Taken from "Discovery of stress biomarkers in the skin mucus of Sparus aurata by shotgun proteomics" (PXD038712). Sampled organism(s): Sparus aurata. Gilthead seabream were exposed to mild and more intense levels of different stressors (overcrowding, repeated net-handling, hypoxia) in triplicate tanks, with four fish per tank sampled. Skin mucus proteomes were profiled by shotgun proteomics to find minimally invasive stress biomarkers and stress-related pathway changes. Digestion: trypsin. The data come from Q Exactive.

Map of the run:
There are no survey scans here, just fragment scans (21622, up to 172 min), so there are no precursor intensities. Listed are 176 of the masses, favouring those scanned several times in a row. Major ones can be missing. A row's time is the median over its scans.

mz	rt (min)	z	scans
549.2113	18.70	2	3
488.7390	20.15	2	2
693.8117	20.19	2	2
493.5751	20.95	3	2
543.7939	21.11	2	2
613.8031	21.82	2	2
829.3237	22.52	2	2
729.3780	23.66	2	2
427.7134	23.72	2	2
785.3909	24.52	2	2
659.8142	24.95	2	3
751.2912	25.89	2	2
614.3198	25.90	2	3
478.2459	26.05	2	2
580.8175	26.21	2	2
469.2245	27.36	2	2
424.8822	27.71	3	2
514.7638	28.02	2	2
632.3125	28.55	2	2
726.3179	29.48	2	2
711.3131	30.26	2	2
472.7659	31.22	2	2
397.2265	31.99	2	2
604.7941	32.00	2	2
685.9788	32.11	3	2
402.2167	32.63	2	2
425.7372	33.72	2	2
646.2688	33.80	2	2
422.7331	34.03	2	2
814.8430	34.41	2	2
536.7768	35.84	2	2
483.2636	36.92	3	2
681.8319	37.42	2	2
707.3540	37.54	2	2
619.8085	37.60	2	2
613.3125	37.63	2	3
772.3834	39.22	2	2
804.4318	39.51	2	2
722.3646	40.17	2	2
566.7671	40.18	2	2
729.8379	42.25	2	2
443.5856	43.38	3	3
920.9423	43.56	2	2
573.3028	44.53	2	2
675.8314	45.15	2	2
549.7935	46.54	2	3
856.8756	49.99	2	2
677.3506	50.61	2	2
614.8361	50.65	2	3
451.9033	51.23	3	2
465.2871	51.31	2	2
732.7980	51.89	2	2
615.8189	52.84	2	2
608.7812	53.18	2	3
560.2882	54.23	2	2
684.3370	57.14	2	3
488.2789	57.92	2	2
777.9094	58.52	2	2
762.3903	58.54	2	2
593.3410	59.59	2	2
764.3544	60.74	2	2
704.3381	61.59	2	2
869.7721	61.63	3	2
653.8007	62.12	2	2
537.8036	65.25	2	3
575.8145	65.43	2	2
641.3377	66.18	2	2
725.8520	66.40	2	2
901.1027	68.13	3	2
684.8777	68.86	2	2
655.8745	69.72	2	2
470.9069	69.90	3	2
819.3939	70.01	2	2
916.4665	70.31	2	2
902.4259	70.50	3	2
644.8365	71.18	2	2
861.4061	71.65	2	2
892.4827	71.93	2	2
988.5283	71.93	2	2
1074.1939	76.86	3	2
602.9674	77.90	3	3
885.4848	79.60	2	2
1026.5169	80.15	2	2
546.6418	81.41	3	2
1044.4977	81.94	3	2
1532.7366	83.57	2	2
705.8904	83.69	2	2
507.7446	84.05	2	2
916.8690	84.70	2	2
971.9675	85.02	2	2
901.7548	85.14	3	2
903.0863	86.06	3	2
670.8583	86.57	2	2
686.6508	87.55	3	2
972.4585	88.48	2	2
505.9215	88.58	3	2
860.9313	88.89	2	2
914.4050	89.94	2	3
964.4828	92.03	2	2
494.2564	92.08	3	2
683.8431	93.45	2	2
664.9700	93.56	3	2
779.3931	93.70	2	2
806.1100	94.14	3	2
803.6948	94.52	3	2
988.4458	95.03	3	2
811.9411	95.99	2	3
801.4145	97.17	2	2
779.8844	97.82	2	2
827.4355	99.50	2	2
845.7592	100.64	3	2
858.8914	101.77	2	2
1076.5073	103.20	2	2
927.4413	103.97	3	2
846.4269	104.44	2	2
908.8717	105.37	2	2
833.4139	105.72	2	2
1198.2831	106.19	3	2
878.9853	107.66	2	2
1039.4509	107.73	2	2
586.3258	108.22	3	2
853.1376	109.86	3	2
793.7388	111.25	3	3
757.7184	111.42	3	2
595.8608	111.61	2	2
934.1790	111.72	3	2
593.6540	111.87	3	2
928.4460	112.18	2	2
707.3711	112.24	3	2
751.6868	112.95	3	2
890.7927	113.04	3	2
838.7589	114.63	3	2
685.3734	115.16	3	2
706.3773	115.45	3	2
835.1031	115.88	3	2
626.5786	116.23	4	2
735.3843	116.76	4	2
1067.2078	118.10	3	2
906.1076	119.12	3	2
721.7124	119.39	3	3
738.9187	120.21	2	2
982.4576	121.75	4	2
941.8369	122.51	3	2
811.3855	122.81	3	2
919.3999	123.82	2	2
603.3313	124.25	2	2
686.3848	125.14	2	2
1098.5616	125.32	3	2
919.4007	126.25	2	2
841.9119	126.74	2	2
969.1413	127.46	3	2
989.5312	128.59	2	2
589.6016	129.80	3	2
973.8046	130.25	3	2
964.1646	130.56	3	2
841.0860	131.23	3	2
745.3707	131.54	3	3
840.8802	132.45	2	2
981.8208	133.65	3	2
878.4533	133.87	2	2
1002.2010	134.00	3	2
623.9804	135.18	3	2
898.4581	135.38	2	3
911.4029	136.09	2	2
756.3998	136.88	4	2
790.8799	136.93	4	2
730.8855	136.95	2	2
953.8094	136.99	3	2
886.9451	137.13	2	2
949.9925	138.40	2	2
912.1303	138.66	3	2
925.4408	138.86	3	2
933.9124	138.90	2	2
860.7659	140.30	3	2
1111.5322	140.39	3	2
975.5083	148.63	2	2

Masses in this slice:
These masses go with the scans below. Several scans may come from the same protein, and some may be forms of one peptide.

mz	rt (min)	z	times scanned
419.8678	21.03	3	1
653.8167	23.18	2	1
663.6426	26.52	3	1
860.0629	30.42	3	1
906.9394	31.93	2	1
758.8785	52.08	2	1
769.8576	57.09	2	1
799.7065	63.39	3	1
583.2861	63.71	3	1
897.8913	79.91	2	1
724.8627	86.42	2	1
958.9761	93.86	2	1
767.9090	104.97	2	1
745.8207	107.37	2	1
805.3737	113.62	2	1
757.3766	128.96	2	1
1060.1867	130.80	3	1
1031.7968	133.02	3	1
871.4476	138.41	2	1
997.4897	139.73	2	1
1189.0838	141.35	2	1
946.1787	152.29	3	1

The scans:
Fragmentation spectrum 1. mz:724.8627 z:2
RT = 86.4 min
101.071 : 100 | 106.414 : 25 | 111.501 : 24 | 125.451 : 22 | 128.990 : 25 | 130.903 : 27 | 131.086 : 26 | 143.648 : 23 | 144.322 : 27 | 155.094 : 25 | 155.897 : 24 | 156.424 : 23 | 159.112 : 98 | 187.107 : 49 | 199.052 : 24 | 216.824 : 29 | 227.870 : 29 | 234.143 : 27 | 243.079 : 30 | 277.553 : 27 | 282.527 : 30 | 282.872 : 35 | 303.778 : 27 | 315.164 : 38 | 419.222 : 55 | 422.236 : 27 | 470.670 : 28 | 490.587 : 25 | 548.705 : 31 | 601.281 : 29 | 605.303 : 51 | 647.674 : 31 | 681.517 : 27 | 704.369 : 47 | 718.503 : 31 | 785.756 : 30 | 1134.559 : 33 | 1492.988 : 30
Peak annotations: immonium Q 101.071, a2 159.112, b2 187.107, y2 234.143, b3 315.164, y4 419.222, y5 605.303, y6 704.369, y10 1134.559
Leading candidate: SVQMEGLVWGQSK
Estimated confidence: 0.99

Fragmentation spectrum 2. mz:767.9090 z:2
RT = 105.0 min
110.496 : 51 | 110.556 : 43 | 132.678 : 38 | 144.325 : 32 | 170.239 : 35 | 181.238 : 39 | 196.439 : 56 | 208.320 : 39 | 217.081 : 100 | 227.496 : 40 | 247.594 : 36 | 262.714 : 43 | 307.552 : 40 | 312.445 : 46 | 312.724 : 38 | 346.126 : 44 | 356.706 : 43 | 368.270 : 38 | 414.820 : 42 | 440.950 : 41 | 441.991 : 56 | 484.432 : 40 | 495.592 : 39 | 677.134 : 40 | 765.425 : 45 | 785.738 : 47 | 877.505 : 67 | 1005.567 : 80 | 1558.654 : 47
Peak annotations: b2 217.081, b3 346.126, y7 877.505, y8 1005.567
Leading candidate: TDEALQLYNQVIK
Estimated confidence: 0.90

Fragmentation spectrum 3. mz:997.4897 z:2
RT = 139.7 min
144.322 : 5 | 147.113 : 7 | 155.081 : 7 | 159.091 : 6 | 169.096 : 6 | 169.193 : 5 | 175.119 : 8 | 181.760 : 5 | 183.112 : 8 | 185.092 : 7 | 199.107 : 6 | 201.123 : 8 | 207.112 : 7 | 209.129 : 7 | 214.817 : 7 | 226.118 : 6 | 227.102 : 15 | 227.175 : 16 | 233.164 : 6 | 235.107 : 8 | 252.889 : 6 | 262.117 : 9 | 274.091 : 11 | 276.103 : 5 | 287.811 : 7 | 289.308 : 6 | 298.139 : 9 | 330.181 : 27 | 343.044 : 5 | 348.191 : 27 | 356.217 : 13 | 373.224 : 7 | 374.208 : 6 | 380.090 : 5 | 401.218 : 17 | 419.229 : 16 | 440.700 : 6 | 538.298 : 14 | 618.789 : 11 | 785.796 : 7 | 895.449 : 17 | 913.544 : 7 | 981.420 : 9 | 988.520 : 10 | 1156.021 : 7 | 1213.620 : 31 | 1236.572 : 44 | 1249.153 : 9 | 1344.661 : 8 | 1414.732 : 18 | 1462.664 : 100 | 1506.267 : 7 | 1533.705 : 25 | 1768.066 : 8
Peak annotations: AP internal 169.096, y1 175.119, b2-H2O 183.112, PE-CO internal 199.107, b2 201.123, SF-CO internal 207.112, PE internal 227.102, SF internal 235.107, APE internal 298.139, b3-H2O 330.181, b3 348.191, SFLA internal 419.229, y4 538.298, y10++ 618.789, y7 895.449, y10 1236.572, y12 1462.664, y13 1533.705
Leading candidate: LSFLAPEPEDLEDLYSR
Estimated confidence: 0.99

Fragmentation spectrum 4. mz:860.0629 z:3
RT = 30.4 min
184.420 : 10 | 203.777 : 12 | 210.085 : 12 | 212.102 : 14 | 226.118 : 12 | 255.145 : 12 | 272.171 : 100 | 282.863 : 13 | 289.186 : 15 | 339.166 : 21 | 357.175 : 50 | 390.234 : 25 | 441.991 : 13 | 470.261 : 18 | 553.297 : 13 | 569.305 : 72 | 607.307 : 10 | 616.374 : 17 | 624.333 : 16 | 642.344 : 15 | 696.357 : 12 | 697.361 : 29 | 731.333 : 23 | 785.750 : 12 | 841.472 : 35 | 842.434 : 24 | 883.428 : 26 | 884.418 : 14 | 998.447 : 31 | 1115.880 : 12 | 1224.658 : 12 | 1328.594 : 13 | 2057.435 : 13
Peak annotations: b3-H2O 212.102, QP internal 226.118, y2-NH3 255.145, y2 272.171, y5 569.305, y6 697.361, y8 883.428, b11 884.418, y9 998.447
Leading candidate: ASAASPSSGPAPAGAASNQDADQPAEPR
Estimated confidence: 0.60

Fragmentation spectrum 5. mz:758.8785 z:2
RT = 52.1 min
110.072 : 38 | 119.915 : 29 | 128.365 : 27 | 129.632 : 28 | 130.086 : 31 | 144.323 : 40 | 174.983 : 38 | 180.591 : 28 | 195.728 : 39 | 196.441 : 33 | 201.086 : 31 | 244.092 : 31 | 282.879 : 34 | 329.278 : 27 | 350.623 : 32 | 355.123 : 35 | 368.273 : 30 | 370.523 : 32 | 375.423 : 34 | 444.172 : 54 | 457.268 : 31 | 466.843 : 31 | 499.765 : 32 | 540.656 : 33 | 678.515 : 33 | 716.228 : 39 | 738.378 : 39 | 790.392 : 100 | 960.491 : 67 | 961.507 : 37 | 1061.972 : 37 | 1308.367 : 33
Peak annotations: y1-NH3 130.086, b2 201.086, b4 444.172, y8 790.392, y10 960.491
Leading candidate: AEQDLAVGSDVEGVK
Estimated confidence: 0.90

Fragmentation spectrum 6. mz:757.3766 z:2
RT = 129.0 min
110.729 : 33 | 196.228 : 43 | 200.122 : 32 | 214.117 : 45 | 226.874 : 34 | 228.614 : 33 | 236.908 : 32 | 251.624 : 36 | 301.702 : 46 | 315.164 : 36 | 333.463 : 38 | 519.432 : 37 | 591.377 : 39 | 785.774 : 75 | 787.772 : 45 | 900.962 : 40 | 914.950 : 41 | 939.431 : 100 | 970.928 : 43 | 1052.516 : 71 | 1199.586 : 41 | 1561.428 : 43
Peak annotations: b2 214.117, b3 315.164, y8 939.431, y9 1052.516, y10 1199.586
Leading candidate: VNTFISEMAAQFR
Estimated confidence: 0.90

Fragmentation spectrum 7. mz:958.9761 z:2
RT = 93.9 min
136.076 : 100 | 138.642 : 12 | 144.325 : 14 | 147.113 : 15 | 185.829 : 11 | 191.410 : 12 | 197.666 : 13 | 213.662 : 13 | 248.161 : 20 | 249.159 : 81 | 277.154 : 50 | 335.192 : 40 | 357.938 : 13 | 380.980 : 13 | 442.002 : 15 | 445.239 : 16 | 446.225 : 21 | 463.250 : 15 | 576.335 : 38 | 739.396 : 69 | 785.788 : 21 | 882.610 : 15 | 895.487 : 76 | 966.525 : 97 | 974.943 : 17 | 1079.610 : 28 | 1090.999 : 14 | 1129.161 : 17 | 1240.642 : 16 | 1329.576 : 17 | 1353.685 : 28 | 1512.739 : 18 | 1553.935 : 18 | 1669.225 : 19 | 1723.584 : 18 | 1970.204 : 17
Peak annotations: immonium Y 136.076, y1 147.113, y2 248.161, a2 249.159, b2 277.154, y3 335.192, y4-H2O 445.239, y4-NH3 446.225, y4 463.250, y5 576.335, y6 739.396, y8 895.487, y9 966.525, y10 1079.610, y12 1353.685
Leading candidate: YLEGTNC(+57.02)IAGVYLQSTK
Estimated confidence: 0.99

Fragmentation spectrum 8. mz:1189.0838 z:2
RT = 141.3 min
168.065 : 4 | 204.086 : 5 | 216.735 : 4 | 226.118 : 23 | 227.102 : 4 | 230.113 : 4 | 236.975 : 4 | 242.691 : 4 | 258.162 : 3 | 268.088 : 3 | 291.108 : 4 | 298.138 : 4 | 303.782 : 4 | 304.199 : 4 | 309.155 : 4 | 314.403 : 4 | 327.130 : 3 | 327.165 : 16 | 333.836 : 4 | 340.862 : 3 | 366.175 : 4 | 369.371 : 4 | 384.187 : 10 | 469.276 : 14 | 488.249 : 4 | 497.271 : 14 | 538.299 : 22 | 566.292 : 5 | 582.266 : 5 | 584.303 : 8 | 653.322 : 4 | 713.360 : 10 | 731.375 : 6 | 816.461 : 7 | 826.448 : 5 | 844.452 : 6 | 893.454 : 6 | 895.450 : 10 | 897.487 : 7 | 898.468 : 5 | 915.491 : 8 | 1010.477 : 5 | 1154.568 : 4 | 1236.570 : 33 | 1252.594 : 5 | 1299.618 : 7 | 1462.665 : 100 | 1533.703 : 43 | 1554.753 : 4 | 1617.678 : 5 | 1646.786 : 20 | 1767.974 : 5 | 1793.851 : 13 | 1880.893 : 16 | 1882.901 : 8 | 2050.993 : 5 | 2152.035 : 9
Relative to scan 3, the neutral mass is about 383.19 Da heavier. The peaks in common include that scan's y4, y7, y10, y12 and y13. Moved by the same mass: scan 3's b2 to 584.303 (b6 here), b3 to 731.375 (b7 here).
Peak annotations: b2 226.118, PE internal 227.102, QT internal 230.113, APE internal 298.138, b3-H2O 309.155, b3 327.165, b4-H2O 366.175, b4 384.187, a5 469.276, b5 497.271, y4 538.299, b6-H2O 566.292, b6 584.303, y5 653.322, b7-H2O 713.360, b7 731.375, a8 816.461, b8-H2O 826.448, b8 844.452, y7 895.450, b9-H2O 897.487, b9-NH3 898.468, b9 915.491, y8 1010.477, y10 1236.570, y12 1462.665, y13 1533.703, y14 1646.786, y15 1793.851, y16 1880.893, y18 2050.993, y19 2152.035
Leading candidate: PQTGLSFLAPEPEDLEDLYSR
Estimated confidence: 0.99

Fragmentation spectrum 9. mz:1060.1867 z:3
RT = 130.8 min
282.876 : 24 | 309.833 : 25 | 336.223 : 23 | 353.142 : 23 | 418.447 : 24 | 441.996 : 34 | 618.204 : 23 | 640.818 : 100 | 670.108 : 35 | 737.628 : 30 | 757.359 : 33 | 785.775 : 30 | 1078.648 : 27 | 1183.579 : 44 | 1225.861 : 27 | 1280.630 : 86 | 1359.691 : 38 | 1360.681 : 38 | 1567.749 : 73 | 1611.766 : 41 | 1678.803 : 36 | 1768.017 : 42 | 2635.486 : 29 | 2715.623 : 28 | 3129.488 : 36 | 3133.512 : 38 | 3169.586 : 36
Peak annotations: y11++ 640.818, y6 757.359, y10 1183.579, y11 1280.630, b14 1567.749, y14 1611.766
Leading candidate: DTDTNTPDRLPVIEPFSPPDLTPEC(+57.02)PVR
Estimated confidence: 0.60

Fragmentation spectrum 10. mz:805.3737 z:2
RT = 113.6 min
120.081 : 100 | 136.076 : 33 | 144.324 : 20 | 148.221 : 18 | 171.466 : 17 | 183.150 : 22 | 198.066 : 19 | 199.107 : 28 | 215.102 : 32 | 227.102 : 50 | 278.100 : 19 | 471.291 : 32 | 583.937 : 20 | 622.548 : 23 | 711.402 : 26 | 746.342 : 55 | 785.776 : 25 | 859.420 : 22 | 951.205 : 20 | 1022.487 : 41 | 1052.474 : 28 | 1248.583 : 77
Peak annotations: immonium F 120.081, immonium Y 136.076, PE-CO internal 199.107, b2 215.102, PE internal 227.102, y6 746.342, y7 859.420, y8 1022.487, y10 1248.583
Leading candidate: (+42.01)-ATFPEYIAQNEER
Estimated confidence: 0.90

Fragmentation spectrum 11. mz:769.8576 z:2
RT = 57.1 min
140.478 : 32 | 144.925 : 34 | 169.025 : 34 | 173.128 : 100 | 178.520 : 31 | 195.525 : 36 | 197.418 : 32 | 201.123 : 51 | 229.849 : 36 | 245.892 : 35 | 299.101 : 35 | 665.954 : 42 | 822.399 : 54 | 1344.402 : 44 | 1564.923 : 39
Peak annotations: a2 173.128, b2 201.123, y7 822.399
Leading candidate: SLESYHFIDENGK
Estimated confidence: 0.60

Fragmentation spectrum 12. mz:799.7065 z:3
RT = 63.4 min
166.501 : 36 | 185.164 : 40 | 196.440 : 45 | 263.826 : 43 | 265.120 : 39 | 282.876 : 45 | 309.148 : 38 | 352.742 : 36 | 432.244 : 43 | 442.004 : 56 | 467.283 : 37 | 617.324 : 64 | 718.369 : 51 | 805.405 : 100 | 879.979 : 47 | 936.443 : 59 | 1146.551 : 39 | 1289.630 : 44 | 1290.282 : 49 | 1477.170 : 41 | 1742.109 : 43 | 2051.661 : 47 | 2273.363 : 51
Peak annotations: a2 185.164, y4 432.244, y6 617.324, y7 718.369, y8 805.405, y9 936.443
Leading candidate: IVTSEVTATGEEDEMSTANGEVK
Estimated confidence: 0.60

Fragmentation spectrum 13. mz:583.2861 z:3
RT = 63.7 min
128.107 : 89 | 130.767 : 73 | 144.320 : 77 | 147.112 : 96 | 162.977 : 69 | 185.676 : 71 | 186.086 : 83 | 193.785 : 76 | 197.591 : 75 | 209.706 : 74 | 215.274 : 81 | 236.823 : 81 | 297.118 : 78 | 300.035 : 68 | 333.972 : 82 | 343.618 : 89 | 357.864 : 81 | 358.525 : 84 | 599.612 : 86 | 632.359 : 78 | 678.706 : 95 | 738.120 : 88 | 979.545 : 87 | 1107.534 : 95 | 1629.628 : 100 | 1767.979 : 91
Peak annotations: no assignments
Leading candidate: none found

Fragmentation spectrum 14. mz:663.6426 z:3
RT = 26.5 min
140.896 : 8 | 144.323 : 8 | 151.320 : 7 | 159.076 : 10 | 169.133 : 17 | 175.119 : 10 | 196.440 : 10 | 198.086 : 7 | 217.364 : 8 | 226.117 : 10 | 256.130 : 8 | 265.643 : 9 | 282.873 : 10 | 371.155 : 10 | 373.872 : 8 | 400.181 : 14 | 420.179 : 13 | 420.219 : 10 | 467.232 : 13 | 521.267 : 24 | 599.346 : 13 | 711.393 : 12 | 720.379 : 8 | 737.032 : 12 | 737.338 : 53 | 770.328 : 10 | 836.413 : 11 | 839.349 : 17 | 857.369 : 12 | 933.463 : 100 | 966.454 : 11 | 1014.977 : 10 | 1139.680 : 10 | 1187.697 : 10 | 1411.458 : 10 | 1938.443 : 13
Peak annotations: SA internal 159.076, y1 175.119, QP internal 226.117, b3 256.130, b4 371.155, PSSQ internal 400.181, y4 420.219, y9++ 467.232, y5 521.267, y7 737.338, b8 770.328, y8 836.413, b9-H2O 839.349, b9 857.369, y9 933.463
Leading candidate: TPGDPSSQSAQPVSETTGSR
Estimated confidence: 0.99

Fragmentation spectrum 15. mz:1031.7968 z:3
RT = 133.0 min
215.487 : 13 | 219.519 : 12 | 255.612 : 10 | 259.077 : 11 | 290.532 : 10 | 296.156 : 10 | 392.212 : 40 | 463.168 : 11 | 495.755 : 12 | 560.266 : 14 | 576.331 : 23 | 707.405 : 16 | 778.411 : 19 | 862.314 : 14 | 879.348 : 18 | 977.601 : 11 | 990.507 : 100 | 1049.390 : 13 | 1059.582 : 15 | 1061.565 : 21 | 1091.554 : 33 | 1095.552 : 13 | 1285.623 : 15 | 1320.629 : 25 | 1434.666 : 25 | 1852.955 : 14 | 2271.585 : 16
Peak annotations: y4 392.212, y10++ 495.755, y6 576.331, b8-NH3 862.314, b8 879.348, y10 990.507, y11 1091.554, y13 1320.629, y14 1434.666
Leading candidate: YNNDDSLGIAFMGNFNNDTPSTEALSSAK
Estimated confidence: 0.90

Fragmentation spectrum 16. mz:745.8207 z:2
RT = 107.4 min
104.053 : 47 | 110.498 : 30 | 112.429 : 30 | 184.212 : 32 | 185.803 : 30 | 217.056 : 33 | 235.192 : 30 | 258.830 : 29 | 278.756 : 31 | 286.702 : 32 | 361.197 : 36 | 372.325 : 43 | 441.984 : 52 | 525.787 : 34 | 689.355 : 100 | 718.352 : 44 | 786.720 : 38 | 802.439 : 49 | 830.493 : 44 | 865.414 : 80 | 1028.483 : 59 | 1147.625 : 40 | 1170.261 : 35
Peak annotations: y2 361.197, y5 718.352, y6 865.414, y7 1028.483
Leading candidate: STNC(+57.02)YFDIEWR
Estimated confidence: 0.90

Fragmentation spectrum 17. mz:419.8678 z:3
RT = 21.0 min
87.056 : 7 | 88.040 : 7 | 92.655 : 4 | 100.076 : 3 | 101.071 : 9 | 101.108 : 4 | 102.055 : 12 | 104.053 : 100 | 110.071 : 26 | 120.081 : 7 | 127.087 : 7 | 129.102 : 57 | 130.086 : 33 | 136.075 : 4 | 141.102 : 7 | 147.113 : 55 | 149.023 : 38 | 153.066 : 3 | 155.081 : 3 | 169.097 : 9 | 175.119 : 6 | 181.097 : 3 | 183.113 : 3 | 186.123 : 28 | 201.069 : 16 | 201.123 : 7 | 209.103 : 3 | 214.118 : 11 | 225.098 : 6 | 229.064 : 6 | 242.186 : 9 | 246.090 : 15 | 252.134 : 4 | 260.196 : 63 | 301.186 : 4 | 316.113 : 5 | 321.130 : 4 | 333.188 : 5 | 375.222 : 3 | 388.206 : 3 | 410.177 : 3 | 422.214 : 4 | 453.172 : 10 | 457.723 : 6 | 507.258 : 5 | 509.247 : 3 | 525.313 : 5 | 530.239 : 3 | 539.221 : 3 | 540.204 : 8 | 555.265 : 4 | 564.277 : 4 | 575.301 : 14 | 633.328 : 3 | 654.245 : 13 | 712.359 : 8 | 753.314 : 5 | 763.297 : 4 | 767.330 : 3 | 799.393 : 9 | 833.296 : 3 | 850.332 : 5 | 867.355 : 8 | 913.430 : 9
Peak annotations: no assignments
Leading candidate: no confident match

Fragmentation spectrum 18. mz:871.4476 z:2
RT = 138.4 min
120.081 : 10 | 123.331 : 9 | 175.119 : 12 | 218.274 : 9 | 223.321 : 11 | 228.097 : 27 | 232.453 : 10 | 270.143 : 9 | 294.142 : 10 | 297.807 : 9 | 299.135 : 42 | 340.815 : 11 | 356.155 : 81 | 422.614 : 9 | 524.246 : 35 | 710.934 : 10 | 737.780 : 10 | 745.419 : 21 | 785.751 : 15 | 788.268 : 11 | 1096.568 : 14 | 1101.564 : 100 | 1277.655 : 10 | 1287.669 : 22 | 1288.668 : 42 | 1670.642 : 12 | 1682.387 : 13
Peak annotations: y1 175.119, b2 228.097, b3 299.135, b4 356.155, b6-H2O 524.246, y9 1101.564, y11 1287.669
Leading candidate: (+42.01)-ANAGVSVPSLWTEVNR
Estimated confidence: 0.90

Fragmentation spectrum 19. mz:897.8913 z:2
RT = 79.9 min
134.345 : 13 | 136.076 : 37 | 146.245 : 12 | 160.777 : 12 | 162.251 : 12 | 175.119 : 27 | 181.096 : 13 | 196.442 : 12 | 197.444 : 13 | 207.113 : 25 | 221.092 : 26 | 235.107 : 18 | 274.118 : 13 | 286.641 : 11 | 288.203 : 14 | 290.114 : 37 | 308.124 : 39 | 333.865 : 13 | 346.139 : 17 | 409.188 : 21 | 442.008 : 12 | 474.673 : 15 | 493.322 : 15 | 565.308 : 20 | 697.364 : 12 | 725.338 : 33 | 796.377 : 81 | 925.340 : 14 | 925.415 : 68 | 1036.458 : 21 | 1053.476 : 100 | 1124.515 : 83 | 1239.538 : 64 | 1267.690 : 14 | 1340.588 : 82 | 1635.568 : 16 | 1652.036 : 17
Peak annotations: immonium Y 136.076, y1 175.119, SF-CO internal 207.113, b2 221.092, SF internal 235.107, y2 288.203, b3-H2O 290.114, b3 308.124, y4 565.308, y5 725.338, y6 796.377, y7 925.415, y8-NH3 1036.458, y8 1053.476, y9 1124.515, y10 1239.538, y11 1340.588
Leading candidate: YGSFTDAQEAC(+57.02)NYIR
Estimated confidence: 0.99

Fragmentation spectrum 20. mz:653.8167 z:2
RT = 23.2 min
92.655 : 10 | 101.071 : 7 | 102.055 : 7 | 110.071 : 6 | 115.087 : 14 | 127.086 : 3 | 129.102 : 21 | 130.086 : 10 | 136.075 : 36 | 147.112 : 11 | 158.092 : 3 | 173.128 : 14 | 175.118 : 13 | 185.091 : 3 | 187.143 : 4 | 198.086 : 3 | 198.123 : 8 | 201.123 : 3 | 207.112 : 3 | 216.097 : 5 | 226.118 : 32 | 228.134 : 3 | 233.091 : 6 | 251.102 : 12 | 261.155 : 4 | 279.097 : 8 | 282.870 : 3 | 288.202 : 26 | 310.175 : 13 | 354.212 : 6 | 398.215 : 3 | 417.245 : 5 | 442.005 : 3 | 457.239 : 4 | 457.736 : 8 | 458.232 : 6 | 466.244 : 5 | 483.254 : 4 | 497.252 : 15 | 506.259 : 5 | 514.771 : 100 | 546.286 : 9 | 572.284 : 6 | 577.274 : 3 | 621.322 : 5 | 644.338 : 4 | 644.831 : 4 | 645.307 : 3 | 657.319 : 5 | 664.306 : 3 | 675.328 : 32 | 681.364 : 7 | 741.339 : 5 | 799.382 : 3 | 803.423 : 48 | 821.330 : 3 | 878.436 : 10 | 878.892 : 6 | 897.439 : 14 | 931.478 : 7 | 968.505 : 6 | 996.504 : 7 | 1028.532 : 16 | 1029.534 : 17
Peak annotations: immonium Q 101.071, immonium E 102.055, immonium Y 136.075, y1-NH3 158.092, y1 175.118, PQ-CO internal 198.123, PQ internal 226.118, a2 251.102, b2 279.097, y2 288.202, PQK internal 354.212, y3 417.245, y7-H2O++ 457.239, y7-NH3++ 457.736, y7++ 466.244, PQKE internal 483.254, y8-NH3++ 506.259, y8++ 514.771, y4 546.286, y9++ 572.284, precursor-NH3++ 645.307, y5-H2O 657.319, y5 675.328, PQKEEE internal 741.339, y6 803.423, y7 931.478, y8 1028.532, y8 13C 1029.534
Leading candidate: YDPQKEEELR
Estimated confidence: 0.99

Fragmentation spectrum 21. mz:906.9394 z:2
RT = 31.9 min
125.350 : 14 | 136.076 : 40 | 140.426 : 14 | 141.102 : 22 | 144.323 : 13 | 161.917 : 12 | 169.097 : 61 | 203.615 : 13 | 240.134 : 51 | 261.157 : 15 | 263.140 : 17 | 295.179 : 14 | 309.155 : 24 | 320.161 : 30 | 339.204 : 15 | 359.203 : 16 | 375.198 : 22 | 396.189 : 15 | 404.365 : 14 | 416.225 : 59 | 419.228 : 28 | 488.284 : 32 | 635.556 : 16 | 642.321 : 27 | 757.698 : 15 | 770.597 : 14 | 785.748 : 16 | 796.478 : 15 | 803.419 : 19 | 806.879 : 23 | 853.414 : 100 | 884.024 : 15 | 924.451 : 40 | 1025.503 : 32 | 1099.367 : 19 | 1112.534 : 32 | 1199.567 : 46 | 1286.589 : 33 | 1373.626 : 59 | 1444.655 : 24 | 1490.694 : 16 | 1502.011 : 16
Peak annotations: PA-CO internal 141.102, PA internal 169.097, PAA internal 240.134, PNP internal 309.155, y3 359.203, y4 416.225, y6 642.321, y17++ 806.879, y8 853.414, y9 924.451, y10 1025.503, y11 1112.534, y12 1199.567, y13 1286.589, y14 1373.626, y15 1444.655
Leading candidate: SLPAASSSSTAPNPEGPSR
Estimated confidence: 0.99

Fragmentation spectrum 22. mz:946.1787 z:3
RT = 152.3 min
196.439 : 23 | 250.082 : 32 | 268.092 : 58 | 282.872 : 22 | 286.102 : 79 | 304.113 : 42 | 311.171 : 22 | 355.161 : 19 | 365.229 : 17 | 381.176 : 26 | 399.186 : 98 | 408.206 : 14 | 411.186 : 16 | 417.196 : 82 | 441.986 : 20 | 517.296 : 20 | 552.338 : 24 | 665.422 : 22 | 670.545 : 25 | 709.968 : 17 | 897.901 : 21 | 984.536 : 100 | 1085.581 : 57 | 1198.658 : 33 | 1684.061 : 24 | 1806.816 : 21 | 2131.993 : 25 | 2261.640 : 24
Peak annotations: b3-H2O 286.102, b3 304.113, NPV internal 311.171, PEQ internal 355.161, b4-H2O 399.186, b4 417.196, y4 517.296, PVLLE internal 552.338, PVLLEI internal 665.422, y8 984.536, y9 1085.581, y10 1198.658
Leading candidate: (+42.01)-SSSLLNPVLLEISNELTPEQLEQIK
Estimated confidence: 0.90

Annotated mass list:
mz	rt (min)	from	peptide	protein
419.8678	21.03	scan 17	no label	-
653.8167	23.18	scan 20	YDPQKEEELR	cnn2
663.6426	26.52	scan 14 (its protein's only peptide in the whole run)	TPGDPSSQSAQPVSETTGSR	SRRT (rests on one peptide)
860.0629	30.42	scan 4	ASAASPSSGPAPAGAASNQDADQPAEPR (uncertain)	COPS7A, if the peptide is right
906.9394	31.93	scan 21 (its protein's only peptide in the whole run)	SLPAASSSSTAPNPEGPSR	Uncharacterized LOC115592155 (A0A671VDG3) (rests on one peptide)
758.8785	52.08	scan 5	AEQDLAVGSDVEGVK	STXBP3
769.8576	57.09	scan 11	SLESYHFIDENGK (uncertain)	clint1a, if the peptide is right
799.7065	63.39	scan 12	IVTSEVTATGEEDEMSTANGEVK (uncertain)	si:ch211-166a6.5, if the peptide is right
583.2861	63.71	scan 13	no label	-
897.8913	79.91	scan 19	YGSFTDAQEAC(+57.02)NYIR	GART
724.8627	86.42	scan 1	SVQMEGLVWGQSK	EEF1B2
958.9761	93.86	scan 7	YLEGTNC(+57.02)IAGVYLQSTK	EPPK1
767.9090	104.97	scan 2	TDEALQLYNQVIK	SRP72
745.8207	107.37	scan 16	STNC(+57.02)YFDIEWR	FSCN1
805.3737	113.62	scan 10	(+42.01)-ATFPEYIAQNEER	sec23a
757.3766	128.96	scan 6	VNTFISEMAAQFR	E3 ubiquitin-protein ligase TRIM39-like (A0A671UEK1)
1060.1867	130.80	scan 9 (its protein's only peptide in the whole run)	DTDTNTPDRLPVIEPFSPPDLTPEC(+57.02)PVR (uncertain)	PKN1, if the peptide is right (rests on one peptide)
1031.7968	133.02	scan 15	YNNDDSLGIAFMGNFNNDTPSTEALSSAK	pglyrp5
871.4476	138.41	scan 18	(+42.01)-ANAGVSVPSLWTEVNR	SRP72
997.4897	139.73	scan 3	LSFLAPEPEDLEDLYSR	PSMC4
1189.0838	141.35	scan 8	PQTGLSFLAPEPEDLEDLYSR	PSMC4
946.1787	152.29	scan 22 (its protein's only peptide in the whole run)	(+42.01)-SSSLLNPVLLEISNELTPEQLEQIK	fadd (rests on one peptide)

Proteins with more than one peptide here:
- Scans 2 and 18: 2 peptides of Signal recognition particle subunit SRP72 (SRP72, A0A671UWD8). These scans cover residues 2-17 and 238-250 of its 668 residues.
- Scans 3 and 8: 2 peptides of 26S proteasome regulatory subunit 6B (PSMC4, A0A671Y2M8). These scans cover residues 22-42 of its 417 residues.